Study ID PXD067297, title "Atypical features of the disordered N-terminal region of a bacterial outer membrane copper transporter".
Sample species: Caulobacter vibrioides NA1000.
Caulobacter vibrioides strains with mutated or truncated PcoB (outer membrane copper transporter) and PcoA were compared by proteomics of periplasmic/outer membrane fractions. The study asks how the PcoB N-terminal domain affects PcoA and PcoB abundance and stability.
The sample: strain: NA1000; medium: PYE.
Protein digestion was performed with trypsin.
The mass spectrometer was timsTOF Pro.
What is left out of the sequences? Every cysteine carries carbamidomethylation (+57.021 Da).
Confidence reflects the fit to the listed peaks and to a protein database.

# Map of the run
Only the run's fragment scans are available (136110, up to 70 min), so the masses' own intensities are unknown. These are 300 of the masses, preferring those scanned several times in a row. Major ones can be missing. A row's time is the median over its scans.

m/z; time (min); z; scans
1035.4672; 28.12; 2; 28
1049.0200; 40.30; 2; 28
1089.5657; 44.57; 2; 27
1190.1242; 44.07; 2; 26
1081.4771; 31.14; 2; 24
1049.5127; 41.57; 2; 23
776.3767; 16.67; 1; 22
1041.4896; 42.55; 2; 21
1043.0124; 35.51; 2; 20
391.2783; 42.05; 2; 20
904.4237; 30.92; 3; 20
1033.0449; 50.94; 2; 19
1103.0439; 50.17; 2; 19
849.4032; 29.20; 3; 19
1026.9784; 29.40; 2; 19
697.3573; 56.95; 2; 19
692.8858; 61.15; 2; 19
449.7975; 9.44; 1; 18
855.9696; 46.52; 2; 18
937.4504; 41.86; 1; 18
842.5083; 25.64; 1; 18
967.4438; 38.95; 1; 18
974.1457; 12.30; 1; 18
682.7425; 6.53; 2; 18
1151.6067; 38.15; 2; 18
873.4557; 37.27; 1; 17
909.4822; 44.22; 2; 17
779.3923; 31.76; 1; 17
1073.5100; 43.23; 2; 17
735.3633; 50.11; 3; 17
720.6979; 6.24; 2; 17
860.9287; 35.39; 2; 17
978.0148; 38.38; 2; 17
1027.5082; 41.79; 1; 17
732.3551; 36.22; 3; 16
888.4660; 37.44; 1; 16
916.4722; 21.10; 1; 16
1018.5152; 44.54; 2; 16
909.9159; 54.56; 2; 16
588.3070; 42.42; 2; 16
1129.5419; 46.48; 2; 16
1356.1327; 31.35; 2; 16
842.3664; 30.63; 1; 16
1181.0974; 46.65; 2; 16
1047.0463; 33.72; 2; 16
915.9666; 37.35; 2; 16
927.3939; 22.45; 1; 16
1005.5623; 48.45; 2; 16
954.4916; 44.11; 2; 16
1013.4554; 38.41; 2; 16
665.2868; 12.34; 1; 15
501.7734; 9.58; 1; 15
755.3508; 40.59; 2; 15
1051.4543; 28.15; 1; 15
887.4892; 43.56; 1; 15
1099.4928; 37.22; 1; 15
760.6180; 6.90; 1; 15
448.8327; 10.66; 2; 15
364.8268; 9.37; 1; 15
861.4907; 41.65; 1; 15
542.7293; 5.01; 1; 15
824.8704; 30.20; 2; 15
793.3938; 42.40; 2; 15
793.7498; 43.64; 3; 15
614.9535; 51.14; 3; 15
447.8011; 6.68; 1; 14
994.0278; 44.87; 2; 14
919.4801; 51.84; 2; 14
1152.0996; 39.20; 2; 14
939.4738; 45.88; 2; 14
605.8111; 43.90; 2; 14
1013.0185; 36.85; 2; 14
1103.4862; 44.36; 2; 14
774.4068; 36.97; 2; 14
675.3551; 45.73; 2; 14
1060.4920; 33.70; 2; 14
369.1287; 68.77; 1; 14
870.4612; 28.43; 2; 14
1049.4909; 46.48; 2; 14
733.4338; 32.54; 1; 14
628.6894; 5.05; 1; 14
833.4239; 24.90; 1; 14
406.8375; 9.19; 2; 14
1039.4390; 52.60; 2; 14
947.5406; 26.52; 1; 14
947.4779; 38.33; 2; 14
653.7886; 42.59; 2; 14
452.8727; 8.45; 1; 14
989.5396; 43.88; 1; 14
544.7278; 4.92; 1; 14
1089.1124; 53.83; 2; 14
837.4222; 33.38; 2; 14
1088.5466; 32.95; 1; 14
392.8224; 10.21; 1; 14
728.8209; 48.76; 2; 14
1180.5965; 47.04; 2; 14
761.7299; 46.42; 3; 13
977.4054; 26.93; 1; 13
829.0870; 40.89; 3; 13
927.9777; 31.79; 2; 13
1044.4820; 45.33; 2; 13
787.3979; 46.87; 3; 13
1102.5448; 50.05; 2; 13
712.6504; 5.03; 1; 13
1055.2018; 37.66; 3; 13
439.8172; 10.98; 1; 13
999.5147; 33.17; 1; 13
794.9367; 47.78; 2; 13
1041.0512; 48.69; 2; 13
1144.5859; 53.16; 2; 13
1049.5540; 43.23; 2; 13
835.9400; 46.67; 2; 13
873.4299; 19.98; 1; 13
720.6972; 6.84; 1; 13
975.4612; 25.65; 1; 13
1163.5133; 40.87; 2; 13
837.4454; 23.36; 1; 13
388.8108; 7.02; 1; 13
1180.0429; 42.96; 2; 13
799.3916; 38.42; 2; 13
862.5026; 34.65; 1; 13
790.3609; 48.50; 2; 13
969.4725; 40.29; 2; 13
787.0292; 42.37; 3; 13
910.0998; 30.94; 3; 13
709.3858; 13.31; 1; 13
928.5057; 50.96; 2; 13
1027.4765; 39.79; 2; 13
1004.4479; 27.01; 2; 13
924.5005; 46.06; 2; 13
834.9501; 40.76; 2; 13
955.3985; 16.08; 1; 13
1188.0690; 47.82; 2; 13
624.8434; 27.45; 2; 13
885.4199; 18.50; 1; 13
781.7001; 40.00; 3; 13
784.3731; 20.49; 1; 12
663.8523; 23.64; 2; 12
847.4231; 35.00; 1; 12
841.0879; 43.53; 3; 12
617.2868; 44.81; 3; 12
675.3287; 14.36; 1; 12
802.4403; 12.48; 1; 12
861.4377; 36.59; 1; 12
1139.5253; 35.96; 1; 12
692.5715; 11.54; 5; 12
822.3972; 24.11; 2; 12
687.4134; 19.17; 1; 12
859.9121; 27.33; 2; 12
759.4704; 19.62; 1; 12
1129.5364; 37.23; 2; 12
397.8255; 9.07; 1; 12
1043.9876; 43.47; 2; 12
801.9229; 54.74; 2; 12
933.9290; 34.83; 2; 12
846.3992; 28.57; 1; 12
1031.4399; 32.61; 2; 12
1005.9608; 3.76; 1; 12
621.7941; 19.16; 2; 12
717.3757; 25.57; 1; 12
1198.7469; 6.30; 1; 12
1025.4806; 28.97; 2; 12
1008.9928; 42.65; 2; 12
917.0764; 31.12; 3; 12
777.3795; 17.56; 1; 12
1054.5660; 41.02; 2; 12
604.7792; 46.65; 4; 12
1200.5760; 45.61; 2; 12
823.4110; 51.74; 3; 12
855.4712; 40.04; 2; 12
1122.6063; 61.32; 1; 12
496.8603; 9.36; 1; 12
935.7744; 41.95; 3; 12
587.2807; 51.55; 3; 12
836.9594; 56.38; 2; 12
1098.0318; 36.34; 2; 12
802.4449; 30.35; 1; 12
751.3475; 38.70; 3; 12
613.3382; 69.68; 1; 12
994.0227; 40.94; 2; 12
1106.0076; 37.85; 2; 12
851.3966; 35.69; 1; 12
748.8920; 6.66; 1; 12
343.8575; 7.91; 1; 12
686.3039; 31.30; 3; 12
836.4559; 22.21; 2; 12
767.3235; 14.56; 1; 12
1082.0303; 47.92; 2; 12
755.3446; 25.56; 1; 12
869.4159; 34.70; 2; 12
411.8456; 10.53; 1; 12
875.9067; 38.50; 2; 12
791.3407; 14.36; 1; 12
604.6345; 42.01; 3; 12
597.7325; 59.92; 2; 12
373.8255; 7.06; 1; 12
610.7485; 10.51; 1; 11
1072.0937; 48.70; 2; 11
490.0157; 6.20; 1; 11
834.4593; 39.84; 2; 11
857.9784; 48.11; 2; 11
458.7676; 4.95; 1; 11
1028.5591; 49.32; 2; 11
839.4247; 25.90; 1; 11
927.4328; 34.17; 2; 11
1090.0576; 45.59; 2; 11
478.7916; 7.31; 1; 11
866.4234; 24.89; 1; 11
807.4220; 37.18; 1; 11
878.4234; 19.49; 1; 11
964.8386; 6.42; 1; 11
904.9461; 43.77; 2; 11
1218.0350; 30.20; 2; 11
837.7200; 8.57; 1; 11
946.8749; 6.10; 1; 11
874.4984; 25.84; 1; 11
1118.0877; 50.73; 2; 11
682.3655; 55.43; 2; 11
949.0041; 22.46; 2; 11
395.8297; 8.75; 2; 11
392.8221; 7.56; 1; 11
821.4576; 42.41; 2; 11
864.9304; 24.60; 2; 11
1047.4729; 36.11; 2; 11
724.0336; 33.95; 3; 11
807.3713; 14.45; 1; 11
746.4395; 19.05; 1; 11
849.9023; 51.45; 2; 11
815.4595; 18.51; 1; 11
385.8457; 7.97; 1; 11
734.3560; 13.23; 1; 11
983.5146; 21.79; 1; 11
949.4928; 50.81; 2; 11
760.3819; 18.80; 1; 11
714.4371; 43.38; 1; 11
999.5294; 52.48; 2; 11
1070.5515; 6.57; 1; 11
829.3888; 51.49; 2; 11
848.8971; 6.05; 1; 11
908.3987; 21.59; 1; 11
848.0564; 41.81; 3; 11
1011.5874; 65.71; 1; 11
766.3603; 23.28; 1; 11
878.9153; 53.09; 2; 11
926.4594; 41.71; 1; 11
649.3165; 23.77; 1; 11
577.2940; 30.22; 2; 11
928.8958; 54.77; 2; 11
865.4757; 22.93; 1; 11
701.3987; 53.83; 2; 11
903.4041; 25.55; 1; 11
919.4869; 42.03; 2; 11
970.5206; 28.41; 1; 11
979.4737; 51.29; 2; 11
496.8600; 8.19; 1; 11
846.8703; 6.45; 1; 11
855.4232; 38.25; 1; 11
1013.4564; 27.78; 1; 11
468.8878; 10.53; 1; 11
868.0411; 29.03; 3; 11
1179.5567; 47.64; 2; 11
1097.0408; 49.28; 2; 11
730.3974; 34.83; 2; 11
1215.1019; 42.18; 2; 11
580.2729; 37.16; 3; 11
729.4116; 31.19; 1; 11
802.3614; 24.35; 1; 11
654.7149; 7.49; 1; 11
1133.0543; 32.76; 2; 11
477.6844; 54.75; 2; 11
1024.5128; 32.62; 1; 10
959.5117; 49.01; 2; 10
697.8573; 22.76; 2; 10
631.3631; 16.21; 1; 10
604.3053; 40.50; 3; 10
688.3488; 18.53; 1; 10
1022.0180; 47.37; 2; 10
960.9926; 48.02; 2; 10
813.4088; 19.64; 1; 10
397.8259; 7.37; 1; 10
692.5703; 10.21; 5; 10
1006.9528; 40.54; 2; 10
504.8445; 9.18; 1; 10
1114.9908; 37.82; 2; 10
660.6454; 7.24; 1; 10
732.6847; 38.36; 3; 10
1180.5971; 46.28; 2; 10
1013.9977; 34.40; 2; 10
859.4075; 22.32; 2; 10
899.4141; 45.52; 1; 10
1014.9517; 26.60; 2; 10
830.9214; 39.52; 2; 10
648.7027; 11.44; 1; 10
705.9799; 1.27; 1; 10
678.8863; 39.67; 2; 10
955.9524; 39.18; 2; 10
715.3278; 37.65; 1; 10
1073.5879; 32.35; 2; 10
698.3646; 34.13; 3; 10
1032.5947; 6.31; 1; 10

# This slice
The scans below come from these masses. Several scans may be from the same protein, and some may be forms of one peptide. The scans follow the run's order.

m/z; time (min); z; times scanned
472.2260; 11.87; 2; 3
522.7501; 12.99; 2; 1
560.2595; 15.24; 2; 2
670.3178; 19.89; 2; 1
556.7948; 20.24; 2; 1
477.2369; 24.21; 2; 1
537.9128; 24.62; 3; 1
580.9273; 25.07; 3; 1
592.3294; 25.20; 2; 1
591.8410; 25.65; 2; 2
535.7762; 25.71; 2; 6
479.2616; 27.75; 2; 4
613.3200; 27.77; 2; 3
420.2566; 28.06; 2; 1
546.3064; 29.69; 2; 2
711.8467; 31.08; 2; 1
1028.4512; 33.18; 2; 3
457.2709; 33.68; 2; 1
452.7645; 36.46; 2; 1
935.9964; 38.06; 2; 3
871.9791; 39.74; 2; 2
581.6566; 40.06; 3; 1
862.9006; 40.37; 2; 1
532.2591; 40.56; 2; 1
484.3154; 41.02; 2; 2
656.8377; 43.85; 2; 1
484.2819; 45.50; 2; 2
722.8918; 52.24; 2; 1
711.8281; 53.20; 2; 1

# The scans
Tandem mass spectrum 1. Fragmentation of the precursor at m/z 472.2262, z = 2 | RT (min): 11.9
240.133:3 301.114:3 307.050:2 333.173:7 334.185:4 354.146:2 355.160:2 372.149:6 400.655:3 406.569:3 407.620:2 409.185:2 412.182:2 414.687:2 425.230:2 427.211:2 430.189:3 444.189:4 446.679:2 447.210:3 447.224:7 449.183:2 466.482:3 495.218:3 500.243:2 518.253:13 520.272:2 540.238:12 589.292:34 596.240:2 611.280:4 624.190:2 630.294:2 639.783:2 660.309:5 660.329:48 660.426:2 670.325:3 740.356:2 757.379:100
Shortlist:
- GEPAAANDAK: confident
Source protein: Sec translocon accessory complex subunit YajC (CCNA_02071, A0A0H3CB17)
Explained peaks: internal PAA (240.133) | internal AND (301.114) | y3 (333.173) | b4 (355.160) | internal AAND (372.149) | y4-NH3 (430.189) | y4 (447.224) | y5-H2O (500.243) | y5 (518.253) | internal PAAAND (540.238) | y6 (589.292) | b7 (611.280) | y7 (660.329) | y8-NH3 (740.356) | y8 (757.379)

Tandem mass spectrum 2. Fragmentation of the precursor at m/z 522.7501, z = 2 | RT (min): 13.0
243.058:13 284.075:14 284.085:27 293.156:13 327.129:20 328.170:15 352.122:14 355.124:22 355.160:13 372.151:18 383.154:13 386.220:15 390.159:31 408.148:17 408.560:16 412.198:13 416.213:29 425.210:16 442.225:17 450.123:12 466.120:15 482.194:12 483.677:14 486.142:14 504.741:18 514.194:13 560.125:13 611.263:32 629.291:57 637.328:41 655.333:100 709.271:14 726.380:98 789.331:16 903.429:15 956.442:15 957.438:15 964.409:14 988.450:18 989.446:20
Shortlist: unassigned

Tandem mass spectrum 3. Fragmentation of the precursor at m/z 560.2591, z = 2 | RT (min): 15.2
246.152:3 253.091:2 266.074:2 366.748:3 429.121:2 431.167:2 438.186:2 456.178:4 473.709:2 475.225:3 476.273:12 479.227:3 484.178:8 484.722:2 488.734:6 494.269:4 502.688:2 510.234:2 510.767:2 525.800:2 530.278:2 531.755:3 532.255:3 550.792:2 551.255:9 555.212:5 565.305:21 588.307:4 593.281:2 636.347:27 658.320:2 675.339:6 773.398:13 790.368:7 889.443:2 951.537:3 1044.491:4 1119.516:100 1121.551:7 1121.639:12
Shortlist:
- GSSDHAATFAR: confident
Source protein: Glucosamine-6-phosphate deaminase (CCNA_00453, A0A0H3C5F8)
Explained peaks: y2 (246.152) | a5 (456.178) | y9-H2O++ (479.227) | b5 (484.178) | y4 (494.269) | y10++ (531.755) | y10++ iso1 (532.255) | parent-H2O++ (551.255) | b6 (555.212) | y5 (565.305) | y6 (636.347) | y7 (773.398) | y10-H2O (1044.491) | parent (1119.516)

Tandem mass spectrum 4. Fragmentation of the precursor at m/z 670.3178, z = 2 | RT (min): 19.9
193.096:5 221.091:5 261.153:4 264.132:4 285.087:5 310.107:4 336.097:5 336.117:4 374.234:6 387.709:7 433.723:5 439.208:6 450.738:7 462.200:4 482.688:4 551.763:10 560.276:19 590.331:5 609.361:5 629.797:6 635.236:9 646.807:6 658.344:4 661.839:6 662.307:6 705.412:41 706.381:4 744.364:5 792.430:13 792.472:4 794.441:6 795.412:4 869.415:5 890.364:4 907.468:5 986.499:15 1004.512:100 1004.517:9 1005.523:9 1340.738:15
Shortlist:
- GYDPDSPPHLNK: confident
Source protein: Glucosamine-6-phosphate deaminase (CCNA_00453, A0A0H3C5F8)
Explained peaks: a2 (193.096) | b2 (221.091) | y2 (261.153) | b3 (336.117) | y3 (374.234) | y7-H2O++ (387.709) | y10-NH3++ (551.763) | y10++ (560.276) | b6 (635.236) | y6 (705.412) | y7 (792.430) | y8 (907.468) | y9-H2O (986.499) | y9 (1004.517) | y9 iso1 (1005.523)

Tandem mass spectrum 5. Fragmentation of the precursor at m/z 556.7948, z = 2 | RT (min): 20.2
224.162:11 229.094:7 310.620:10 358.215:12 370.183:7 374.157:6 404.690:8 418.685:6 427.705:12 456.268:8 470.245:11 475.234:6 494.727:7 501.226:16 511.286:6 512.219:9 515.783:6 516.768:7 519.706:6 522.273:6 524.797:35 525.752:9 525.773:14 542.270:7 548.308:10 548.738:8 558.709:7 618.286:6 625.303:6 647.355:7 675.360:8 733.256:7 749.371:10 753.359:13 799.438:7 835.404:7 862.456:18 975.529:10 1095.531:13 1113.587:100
Shortlist:
- HLNM[Oxidation]LNNLK: leaning
Source protein: Sec translocon accessory complex subunit YajC (CCNA_02071, A0A0H3CB17), if the peptide is right
Explained peaks: b6++ (370.183) | b7-NH3++ (418.685) | b8-NH3++ (475.234) | b4 (512.219) | parent-CH4SO++ (524.797) | b5 (625.303) | b6-CH4SO (675.360) | b7-H2O (835.404) | y7 (862.456) | y8 (975.529)

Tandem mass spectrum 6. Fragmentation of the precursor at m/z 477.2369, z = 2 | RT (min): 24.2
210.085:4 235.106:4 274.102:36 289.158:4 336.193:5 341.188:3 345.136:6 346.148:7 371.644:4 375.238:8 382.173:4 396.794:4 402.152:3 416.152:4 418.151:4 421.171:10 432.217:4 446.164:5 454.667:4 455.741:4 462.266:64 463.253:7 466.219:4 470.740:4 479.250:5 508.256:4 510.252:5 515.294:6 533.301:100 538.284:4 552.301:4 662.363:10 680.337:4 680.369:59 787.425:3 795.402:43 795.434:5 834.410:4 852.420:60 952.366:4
Shortlist:
- TGDFASSLR: confident
Source protein: Protein FlbA (flbA, P21296)
Explained peaks: b3 (274.102) | y3 (375.238) | b4 (421.171) | y4 (462.266) | y5-H2O (515.294) | y5 (533.301) | y6-H2O (662.363) | y6 (680.369) | y7 (795.402) | y8-H2O (834.410) | y8 (852.420)

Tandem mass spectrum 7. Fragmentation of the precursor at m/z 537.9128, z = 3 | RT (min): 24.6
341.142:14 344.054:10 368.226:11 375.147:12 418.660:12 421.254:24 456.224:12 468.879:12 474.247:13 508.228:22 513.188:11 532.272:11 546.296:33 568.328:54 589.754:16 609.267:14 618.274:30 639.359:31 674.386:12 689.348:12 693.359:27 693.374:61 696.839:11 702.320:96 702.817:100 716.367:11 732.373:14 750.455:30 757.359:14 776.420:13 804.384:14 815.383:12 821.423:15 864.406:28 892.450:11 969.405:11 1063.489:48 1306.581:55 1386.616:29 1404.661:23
Shortlist:
- AHPAGDGDDHAFVFR: confident
Source protein: Dihydrofolate reductase (CCNA_02210, A0A0H3C9U0)
Explained peaks: internal PAGD (341.142) | b9++ (418.660) | y3 (421.254) | y4 (568.328) | y10++ (589.754) | y11-H2O++ (609.267) | y11++ (618.274) | y5 (639.359) | y13++ (702.320) | y13++ iso1 (702.817) | y6 (776.420) | y9 (1063.489) | y12 (1306.581) | y13-NH3 (1386.616)

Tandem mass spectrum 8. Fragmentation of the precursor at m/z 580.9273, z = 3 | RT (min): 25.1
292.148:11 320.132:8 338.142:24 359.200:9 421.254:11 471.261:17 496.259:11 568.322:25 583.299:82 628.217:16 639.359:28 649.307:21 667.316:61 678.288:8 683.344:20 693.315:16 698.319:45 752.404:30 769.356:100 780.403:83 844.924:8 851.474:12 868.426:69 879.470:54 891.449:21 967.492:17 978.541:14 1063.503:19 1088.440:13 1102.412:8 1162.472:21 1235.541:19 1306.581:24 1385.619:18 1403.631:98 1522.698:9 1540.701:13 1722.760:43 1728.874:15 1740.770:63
Compared with scan 7, this peptide measures about 129.04 Da heavier. The peaks in common include that scan's y3, y4, y5, y9 and y12.
Shortlist:
- EAHPAGDGDDHAFVFR: confident
Source protein: Dihydrofolate reductase (CCNA_02210, A0A0H3C9U0)
Explained peaks: b3-H2O (320.132) | b3 (338.142) | y3 (421.254) | y4 (568.322) | y5 (639.359) | b7 (678.288) | y13-H2O++ (693.315) | y7 (891.449) | y9 (1063.503) | b11 (1102.412) | y11 (1235.541) | y12 (1306.581) | y13-H2O (1385.619) | y13 (1403.631) | y14-H2O (1522.698) | y14 (1540.701) | parent (1740.770)

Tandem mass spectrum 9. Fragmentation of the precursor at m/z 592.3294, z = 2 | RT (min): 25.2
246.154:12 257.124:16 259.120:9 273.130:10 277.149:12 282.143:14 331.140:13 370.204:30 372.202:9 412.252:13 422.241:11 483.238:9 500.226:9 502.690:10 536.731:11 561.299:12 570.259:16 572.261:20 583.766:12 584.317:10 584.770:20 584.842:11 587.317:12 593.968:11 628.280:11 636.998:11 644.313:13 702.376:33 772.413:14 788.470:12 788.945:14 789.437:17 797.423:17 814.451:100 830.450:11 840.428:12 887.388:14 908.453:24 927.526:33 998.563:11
Shortlist:
- ANALLNNAGVAR: fairly confident
Source protein: SDR family dehydrogenase, group 9 (CCNA_03061, A0A0H3CC91)
Explained peaks: y2 (246.154) | b3 (257.124) | b4 (370.204) | internal NALL (412.252) | y6 (587.317) | y8-NH3 (797.423) | y8 (814.451) | y9 (927.526) | y10 (998.563)

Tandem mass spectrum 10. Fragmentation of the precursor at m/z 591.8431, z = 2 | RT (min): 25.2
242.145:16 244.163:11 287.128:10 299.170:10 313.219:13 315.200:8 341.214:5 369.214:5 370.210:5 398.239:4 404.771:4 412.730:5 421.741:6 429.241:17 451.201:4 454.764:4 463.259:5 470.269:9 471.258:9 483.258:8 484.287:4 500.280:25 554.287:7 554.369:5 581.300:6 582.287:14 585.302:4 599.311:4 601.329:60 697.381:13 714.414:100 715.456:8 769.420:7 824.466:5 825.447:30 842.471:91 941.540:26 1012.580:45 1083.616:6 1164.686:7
Shortlist:
- VAAVQLTANAPK: confident
Source protein: Glucosamine-6-phosphate deaminase (CCNA_00453, A0A0H3C5F8)
Explained peaks: y2 (244.163) | internal AVQ (299.170) | y3 (315.200) | b4 (341.214) | internal AAVQ (370.210) | y8-H2O++ (412.730) | y8++ (421.741) | y4 (429.241) | y5-NH3 (483.258) | y5 (500.280) | y6 (601.329) | y7-NH3 (697.381) | y7 (714.414) | y8-H2O (824.466) | y8-NH3 (825.447) | y8 (842.471) | y9 (941.540) | y10 (1012.580) | y11 (1083.616)

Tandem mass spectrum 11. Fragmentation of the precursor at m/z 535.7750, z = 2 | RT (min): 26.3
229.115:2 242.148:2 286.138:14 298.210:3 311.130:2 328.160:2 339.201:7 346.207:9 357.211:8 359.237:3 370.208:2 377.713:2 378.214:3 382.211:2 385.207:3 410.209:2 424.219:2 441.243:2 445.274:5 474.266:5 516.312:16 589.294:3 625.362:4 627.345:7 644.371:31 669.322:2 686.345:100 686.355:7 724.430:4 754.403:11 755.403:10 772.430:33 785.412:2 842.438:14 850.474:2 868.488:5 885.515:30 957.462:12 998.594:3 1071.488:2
Shortlist:
- IDGVPDDIAR: confident
Source protein: Large ribosomal subunit protein uL16 (rplP, B8H4E1)
Explained peaks: b2 (229.115) | b3 (286.138) | a4 (357.211) | y3 (359.237) | b4 (385.207) | y4 (474.266) | y5 (589.294) | y6-NH3 (669.322) | y6 (686.345) | y7 (785.412) | y8 (842.438) | y9 (957.462)

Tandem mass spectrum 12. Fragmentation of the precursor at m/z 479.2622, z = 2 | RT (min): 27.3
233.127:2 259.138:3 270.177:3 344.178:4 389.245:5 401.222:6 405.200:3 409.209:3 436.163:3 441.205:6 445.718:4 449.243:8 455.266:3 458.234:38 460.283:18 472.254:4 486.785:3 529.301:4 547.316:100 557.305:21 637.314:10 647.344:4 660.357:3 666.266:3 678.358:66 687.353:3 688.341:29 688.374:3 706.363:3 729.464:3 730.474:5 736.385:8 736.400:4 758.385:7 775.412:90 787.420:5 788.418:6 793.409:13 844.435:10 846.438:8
Shortlist:
- LGVMVPADR: confident
Source protein: Methionine synthase (CCNA_02221, A0A0H3CA50)
Explained peaks: b3 (270.177) | b4 (401.222) | y4-NH3 (441.205) | y4 (458.234) | y5 (557.305) | y6 (688.341) | y7 (787.420) | y8 (844.435)

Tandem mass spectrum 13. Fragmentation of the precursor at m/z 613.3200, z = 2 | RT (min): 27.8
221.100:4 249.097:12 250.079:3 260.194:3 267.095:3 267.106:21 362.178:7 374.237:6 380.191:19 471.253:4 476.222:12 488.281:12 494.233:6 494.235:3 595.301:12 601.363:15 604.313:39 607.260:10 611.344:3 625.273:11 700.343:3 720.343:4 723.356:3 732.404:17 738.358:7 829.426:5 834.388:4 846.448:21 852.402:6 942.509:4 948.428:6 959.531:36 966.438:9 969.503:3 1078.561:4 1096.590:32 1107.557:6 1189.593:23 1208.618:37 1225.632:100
Shortlist:
- EHLNMLNNLK: confident
Source protein: Sec translocon accessory complex subunit YajC (CCNA_02071, A0A0H3CB17)
Explained peaks: b2-H2O (249.097) | y2 (260.194) | b2 (267.106) | b3-H2O (362.178) | y3 (374.237) | b3 (380.191) | y4-NH3 (471.253) | b4-H2O (476.222) | y4 (488.281) | b4 (494.235) | y5 (601.363) | parent-H2O++ (604.313) | b5-H2O (607.260) | b5 (625.273) | b6-H2O (720.343) | y6 (732.404) | b6 (738.358) | y7-NH3 (829.426) | b7-H2O (834.388) | y7 (846.448) | b7 (852.402) | y8-NH3 (942.509) | b8-H2O (948.428) | y8 (959.531) | b8 (966.438) | y9 (1096.590) | parent (1225.632)

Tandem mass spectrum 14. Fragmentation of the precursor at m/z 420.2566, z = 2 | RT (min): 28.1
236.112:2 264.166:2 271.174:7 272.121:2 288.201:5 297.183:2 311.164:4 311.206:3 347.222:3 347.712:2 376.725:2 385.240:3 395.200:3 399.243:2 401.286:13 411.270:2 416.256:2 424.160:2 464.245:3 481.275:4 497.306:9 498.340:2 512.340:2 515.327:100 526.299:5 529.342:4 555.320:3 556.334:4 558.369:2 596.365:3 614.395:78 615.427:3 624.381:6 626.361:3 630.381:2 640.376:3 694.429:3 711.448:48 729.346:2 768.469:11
Shortlist:
- AGPVNILR: confident
Source protein: ABC transporter ATP-binding protein (CCNA_01835, A0A0H3CAF2)
Explained peaks: y2-NH3 (271.174) | y2 (288.201) | y6-NH3++ (347.712) | y3 (401.286) | y4 (515.327) | y5 (614.395) | y6 (711.448) | y7 (768.469)

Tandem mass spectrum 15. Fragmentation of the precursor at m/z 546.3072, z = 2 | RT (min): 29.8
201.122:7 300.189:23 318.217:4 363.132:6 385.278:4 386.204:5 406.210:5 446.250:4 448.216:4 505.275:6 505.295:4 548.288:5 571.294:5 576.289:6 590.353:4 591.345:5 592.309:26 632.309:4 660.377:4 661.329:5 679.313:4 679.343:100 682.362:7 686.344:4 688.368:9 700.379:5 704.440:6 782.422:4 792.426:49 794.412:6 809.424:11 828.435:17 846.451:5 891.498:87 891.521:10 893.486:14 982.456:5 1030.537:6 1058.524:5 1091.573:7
Shortlist:
- TVVLSSGMIGK: confident
Source protein: Sec translocon accessory complex subunit YajC (CCNA_02071, A0A0H3CB17)
Explained peaks: b2 (201.122) | b3 (300.189) | internal SSGM (363.132) | y9++ (446.250) | y5 (505.275) | y6 (592.309) | y7-H2O (661.329) | y7 (679.343) | y8 (792.426) | y9 (891.498)

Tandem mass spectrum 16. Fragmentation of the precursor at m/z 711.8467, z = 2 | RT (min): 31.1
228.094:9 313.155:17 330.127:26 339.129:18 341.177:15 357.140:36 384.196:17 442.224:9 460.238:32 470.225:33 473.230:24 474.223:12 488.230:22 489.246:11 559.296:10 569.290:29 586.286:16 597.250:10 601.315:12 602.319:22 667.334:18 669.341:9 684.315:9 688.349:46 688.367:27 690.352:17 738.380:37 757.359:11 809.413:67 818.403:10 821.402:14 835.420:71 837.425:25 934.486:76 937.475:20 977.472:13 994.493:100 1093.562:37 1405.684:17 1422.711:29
Shortlist:
- DDVVGQAATDLYR: confident
Source protein: Methionine synthase (CCNA_02221, A0A0H3CA50)
Explained peaks: b3 (330.127) | y8-H2O++ (460.238) | y9-NH3++ (489.246) | b6-NH3 (597.250) | y5 (667.334) | y6 (738.380) | y7 (809.413) | y8 (937.475) | y9-NH3 (977.472) | y9 (994.493) | y10 (1093.562)

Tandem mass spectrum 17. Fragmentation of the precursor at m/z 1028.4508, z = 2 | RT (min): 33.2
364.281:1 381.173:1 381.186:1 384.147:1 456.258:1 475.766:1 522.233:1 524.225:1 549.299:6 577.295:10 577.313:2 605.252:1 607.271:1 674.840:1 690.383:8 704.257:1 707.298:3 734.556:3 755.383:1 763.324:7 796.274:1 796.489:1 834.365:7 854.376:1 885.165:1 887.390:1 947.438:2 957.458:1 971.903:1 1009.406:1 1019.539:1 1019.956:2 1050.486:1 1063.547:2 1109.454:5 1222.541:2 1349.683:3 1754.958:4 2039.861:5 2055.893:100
Shortlist:
- IGDGFDSAALTGEDNADTMR: fairly confident
Source protein: Chorismate synthase (aroC, B8H3W7)
Explained peaks: y4 (522.233) | b6 (605.252) | b8 (763.324) | b9 (834.365) | b10 (947.438) | y19++ (971.903) | parent-NH3++ (1019.956) | y10 (1109.454) | y11 (1222.541) | parent (2055.893)

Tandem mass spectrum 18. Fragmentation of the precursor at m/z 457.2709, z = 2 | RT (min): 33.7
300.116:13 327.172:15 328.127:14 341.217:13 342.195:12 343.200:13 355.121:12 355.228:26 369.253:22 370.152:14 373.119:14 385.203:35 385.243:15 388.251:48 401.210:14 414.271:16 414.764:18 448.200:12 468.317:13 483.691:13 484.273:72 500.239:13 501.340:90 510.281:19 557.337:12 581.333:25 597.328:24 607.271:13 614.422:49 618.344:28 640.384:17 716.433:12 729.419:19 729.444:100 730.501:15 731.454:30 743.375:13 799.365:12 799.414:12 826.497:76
Shortlist:
- SPDLLAAVK: confident
Source protein: Glucosamine-6-phosphate deaminase (CCNA_00453, A0A0H3C5F8)
Explained peaks: b3 (300.116) | internal LAAV (355.228) | y4 (388.251) | y5 (501.340) | b6 (597.328) | y6 (614.422) | y7 (729.444) | y8 (826.497)

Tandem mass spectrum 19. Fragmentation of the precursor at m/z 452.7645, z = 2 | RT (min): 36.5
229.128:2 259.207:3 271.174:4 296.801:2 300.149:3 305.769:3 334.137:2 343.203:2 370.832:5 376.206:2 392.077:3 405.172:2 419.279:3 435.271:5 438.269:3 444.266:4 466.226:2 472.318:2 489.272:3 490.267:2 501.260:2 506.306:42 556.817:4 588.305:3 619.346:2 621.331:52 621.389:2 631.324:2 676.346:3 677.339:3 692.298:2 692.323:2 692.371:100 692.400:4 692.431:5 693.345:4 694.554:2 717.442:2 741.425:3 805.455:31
Shortlist:
- VLADAFLR: confident
Source protein: Chorismate synthase (aroC, B8H3W7)
Explained peaks: y2-NH3 (271.174) | internal DAF (334.137) | y3 (435.271) | y4 (506.306) | y5 (621.331) | y6 (692.371) | y7 (805.455)

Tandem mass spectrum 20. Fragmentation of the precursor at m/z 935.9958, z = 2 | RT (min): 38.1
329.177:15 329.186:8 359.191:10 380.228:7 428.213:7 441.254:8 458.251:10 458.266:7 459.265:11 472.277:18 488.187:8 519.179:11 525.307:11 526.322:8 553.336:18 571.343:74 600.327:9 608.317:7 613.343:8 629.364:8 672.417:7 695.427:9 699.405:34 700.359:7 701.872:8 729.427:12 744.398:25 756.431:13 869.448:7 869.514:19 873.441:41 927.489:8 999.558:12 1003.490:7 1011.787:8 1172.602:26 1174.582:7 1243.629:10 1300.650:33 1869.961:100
Shortlist:
- SSLIAVGAGLEEPTSGQVR: confident
Source protein: ABC transporter ATP-binding protein (CCNA_01835, A0A0H3CAF2)
Explained peaks: y4-H2O (441.254) | y4 (459.265) | b5 (472.277) | b6-H2O (553.336) | b6 (571.343) | b8 (699.405) | y14++ (700.359) | y7 (744.398) | b9 (756.431) | b10 (869.514) | y8 (873.441) | parent-NH3++ (927.489) | y11 (1172.602) | y12 (1243.629) | y13 (1300.650)

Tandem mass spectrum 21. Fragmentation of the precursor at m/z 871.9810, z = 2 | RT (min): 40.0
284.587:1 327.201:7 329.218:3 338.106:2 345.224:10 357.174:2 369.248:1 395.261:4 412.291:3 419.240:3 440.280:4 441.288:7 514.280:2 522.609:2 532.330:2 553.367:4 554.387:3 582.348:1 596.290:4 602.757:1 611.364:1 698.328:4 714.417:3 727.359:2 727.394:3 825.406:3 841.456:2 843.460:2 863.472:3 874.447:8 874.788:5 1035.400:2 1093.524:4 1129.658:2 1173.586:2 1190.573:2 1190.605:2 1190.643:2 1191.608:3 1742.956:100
Shortlist:
- AALALLPDHGPVAGDLGR: tentative
Source protein: Protein FlbA (flbA, P21296), if the peptide is right
Explained peaks: b4 (327.201) | y3 (345.224) | a5 (412.291) | b5 (440.280) | b6 (553.367) | y9 (841.456) | parent-NH3++ (863.472) | y11 (1093.524) | y12-NH3 (1173.586) | y12 (1190.605) | y12 iso1 (1191.608) | parent (1742.956)

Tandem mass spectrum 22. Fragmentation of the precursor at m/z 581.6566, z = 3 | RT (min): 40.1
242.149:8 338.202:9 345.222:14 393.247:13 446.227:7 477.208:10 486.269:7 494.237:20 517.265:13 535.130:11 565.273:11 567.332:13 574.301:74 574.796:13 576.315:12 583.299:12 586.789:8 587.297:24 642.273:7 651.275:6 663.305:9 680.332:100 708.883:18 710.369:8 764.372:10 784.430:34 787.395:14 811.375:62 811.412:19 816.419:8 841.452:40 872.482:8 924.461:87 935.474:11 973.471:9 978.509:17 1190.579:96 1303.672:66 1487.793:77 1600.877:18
Shortlist:
- AALALLPDHGPVAGDLGR: confident
Source protein: Protein FlbA (flbA, P21296)
Explained peaks: y3 (345.222) | y12-H2O++ (586.789) | y14++ (708.883) | y8 (784.430) | y9 (841.452) | y10 (978.509) | y12 (1190.579) | y13 (1303.672) | y15 (1487.793) | y16 (1600.877)

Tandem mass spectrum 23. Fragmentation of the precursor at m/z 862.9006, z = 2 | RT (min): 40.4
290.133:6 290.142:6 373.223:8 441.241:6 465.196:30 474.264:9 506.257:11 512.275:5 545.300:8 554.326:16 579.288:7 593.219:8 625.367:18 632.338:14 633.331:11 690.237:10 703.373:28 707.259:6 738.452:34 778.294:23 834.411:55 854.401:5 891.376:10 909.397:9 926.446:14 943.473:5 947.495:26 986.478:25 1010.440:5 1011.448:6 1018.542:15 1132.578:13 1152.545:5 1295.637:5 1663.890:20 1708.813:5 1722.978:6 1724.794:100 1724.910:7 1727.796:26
Shortlist:
- AAGDDYNAIMASALADR: confident
Source protein: Methionine synthase (CCNA_02221, A0A0H3CA50)
Explained peaks: y2 (290.142) | y4 (474.264) | y5 (545.300) | b6 (593.219) | y6 (632.338) | b7-NH3 (690.237) | y7 (703.373) | b7 (707.259) | b8 (778.294) | y8 (834.411) | parent-NH3++ (854.401) | b9 (891.376) | y9 (947.495) | y10 (1018.542) | y11 (1132.578) | y12 (1295.637) | parent (1724.794)

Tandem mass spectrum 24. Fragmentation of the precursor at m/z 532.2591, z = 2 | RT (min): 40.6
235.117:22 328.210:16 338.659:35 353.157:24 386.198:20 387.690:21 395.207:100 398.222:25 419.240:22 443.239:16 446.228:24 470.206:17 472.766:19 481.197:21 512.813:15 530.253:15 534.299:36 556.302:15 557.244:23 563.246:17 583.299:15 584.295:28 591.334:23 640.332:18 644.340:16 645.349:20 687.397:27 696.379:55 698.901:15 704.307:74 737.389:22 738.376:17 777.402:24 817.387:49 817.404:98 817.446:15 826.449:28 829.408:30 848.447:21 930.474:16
Shortlist:
- SFGQHFLLD: confident
Source protein: Ribosomal RNA small subunit methyltransferase A (rsmA, Q9A7N5)
Explained peaks: b5 (557.244) | y5 (644.340) | b6 (704.307) | b7 (817.404) | y7 (829.408) | b8 (930.474)

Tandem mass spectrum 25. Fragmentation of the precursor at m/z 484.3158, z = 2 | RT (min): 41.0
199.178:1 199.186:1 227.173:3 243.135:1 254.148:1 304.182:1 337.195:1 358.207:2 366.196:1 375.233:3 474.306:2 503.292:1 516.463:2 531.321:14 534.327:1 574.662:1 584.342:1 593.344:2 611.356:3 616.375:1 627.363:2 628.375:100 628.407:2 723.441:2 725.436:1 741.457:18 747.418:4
Shortlist:
- LIIPGVTVR: confident
Source protein: Chorismate synthase (aroC, B8H3W7)
Explained peaks: a2 (199.178) | b2 (227.173) | internal PGV (254.148) | y3-NH3 (358.207) | y3 (375.233) | y4 (474.306) | y5 (531.321) | y6 (628.375) | y7-H2O (723.441) | y7 (741.457)

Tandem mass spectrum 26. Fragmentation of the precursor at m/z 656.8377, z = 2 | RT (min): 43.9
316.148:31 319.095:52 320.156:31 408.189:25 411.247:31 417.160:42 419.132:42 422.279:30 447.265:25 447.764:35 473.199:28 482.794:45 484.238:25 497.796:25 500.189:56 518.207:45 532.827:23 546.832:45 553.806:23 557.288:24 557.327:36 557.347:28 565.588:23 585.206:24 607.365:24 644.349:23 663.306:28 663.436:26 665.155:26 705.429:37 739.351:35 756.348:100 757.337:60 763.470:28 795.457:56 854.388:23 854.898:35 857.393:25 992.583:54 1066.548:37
Shortlist:
- SDDVTPAAPLVLD: leaning
Source protein: ABC transporter ATP-binding protein (CCNA_01835, A0A0H3CAF2), if the peptide is right
Explained peaks: internal DVT (316.148) | b4 (417.160) | b5-H2O (500.189) | b5 (518.207) | b8 (757.337) | y8 (795.457) | b9 (854.388) | b11 (1066.548)

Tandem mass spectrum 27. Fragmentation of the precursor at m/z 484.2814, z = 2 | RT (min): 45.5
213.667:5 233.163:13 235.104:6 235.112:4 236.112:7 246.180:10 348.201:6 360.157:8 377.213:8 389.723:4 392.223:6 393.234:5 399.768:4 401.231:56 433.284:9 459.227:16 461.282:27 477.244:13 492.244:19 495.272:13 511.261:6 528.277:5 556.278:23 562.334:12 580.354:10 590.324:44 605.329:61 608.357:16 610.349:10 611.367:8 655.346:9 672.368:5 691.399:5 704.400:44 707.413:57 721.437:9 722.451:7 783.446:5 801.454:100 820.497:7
Shortlist:
- FIPHIIEV: confident
Source protein: Glutathionylspermidine synthase family (CCNA_02446, A0A0H3CAN6)
Explained peaks: a2 (233.163) | b4 (495.272) | b5 (608.357) | y5 (610.349) | y6 (707.413) | b6 (721.437) | y7 (820.497)

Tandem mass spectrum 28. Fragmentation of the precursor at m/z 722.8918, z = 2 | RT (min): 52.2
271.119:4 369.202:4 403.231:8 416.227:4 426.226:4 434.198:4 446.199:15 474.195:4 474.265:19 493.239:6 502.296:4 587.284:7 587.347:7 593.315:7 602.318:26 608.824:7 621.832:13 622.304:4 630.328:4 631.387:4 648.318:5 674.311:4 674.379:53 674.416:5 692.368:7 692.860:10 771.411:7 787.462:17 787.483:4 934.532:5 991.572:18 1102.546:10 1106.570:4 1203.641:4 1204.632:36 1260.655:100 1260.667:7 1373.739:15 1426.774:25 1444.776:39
Shortlist:
- ALGPDGFLSLAVER: leaning
- AIGPDGFLSLAVER: doubtful
Leucine and isoleucine cannot be told apart here.
Source protein: Protein FlbA (flbA, P21296)
Explained peaks (first sequence): y3 (403.231) | y4 (474.265) | b6-H2O (493.239) | y5 (587.347) | y11-H2O++ (593.315) | y11++ (602.318) | y12-H2O++ (621.832) | y6 (674.379) | b8 (771.411) | y7 (787.462) | y8 (934.532) | y9 (991.572) | y10 (1106.570) | y11 (1203.641) | y12 (1260.655) | y13 (1373.739) | parent (1444.776)

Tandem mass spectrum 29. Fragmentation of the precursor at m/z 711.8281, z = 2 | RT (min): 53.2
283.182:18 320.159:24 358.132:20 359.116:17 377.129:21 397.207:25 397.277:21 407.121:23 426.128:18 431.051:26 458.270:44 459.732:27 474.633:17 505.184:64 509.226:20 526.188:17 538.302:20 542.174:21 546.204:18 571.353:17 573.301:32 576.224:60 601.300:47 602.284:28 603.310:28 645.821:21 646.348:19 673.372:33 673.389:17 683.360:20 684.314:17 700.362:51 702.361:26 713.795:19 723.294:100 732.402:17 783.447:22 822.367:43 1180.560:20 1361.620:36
Shortlist:
- DGFPALVFAQNDE: fairly confident
Source protein: Glucosamine-6-phosphate deaminase (CCNA_00453, A0A0H3C5F8)
Explained peaks: internal QND (358.132) | y3-H2O (359.116) | y3 (377.129) | y4 (505.184) | a6 (573.301) | y5 (576.224) | b6 (601.300) | b7 (700.362) | y6 (723.294) | y7 (822.367)

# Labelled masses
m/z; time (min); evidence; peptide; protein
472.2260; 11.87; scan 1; GEPAAANDAK; Sec translocon accessory complex subunit YajC (A0A0H3CB17)
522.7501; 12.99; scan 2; unlabelled; -
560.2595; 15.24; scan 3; GSSDHAATFAR; Glucosamine-6-phosphate deaminase (A0A0H3C5F8)
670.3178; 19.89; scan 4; GYDPDSPPHLNK; Glucosamine-6-phosphate deaminase (A0A0H3C5F8)
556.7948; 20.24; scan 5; HLNM[Oxidation]LNNLK (uncertain); Sec translocon accessory complex subunit YajC (A0A0H3CB17), if the peptide is right
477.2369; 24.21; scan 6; TGDFASSLR; flbA
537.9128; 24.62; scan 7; AHPAGDGDDHAFVFR; Dihydrofolate reductase (A0A0H3C9U0)
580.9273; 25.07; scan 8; EAHPAGDGDDHAFVFR; Dihydrofolate reductase (A0A0H3C9U0)
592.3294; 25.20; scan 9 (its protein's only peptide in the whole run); ANALLNNAGVAR; SDR family dehydrogenase, group 9 (A0A0H3CC91) (rests on one peptide)
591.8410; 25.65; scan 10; VAAVQLTANAPK; Glucosamine-6-phosphate deaminase (A0A0H3C5F8)
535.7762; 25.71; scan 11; IDGVPDDIAR; rplP
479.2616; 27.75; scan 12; LGVMVPADR; Methionine synthase (A0A0H3CA50)
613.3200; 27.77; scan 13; EHLNMLNNLK; Sec translocon accessory complex subunit YajC (A0A0H3CB17)
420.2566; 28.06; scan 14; AGPVNILR; ABC transporter ATP-binding protein (A0A0H3CAF2)
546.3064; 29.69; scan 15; TVVLSSGMIGK; Sec translocon accessory complex subunit YajC (A0A0H3CB17)
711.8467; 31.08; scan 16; DDVVGQAATDLYR; Methionine synthase (A0A0H3CA50)
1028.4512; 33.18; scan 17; IGDGFDSAALTGEDNADTMR; aroC
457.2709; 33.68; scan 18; SPDLLAAVK; Glucosamine-6-phosphate deaminase (A0A0H3C5F8)
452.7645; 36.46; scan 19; VLADAFLR; aroC
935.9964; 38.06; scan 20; SSLIAVGAGLEEPTSGQVR; ABC transporter ATP-binding protein (A0A0H3CAF2)
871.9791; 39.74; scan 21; AALALLPDHGPVAGDLGR (uncertain); flbA, if the peptide is right
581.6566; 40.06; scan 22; AALALLPDHGPVAGDLGR; flbA
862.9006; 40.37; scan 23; AAGDDYNAIMASALADR; Methionine synthase (A0A0H3CA50)
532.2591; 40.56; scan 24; SFGQHFLLD; rsmA
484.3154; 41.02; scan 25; LIIPGVTVR; aroC
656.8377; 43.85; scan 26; SDDVTPAAPLVLD (uncertain); ABC transporter ATP-binding protein (A0A0H3CAF2), if the peptide is right
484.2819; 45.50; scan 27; FIPHIIEV; Glutathionylspermidine synthase family (A0A0H3CAN6)
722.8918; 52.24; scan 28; ALGPDGFLSLAVER (I or L uncertain); flbA
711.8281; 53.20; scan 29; DGFPALVFAQNDE; Glucosamine-6-phosphate deaminase (A0A0H3C5F8)

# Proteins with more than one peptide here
- Scans 1, 13 and 15: 3 peptides of Sec translocon accessory complex subunit YajC (CCNA_02071, A0A0H3CB17). These scans cover residues 37-46, 50-60 and 93-102 of its 103 residues. Scan 5 may belong here too.
- Scans 3, 4, 10, 18 and 29: 5 peptides of Glucosamine-6-phosphate deaminase (CCNA_00453, A0A0H3C5F8). These scans cover residues 39-50, 72-82, 124-132, 273-285 and 347-358 of its 363 residues.
- Scans 6, 22 and 28: 3 peptides of Protein FlbA (flbA, P21296). These scans cover residues 104-112, 116-133 and 342-355 of its 596 residues. Scan 21 may belong here too.
- Scans 7 and 8: 2 peptides of Dihydrofolate reductase (CCNA_02210, A0A0H3C9U0). These scans cover residues 151-166 of its 171 residues.
- Scans 12, 16 and 23: 3 peptides of Methionine synthase (CCNA_02221, A0A0H3CA50). These scans cover residues 438-446, 625-637 and 742-758 of its 899 residues.
- Scans 14 and 20: 2 peptides of ABC transporter ATP-binding protein (CCNA_01835, A0A0H3CAF2). These scans cover residues 24-31 and 54-72 of its 228 residues. Scan 26 may belong here too.
- Scans 17, 19 and 25: 3 peptides of Chorismate synthase (aroC, B8H3W7). These scans cover residues 149-157, 250-269 and 349-356 of its 372 residues.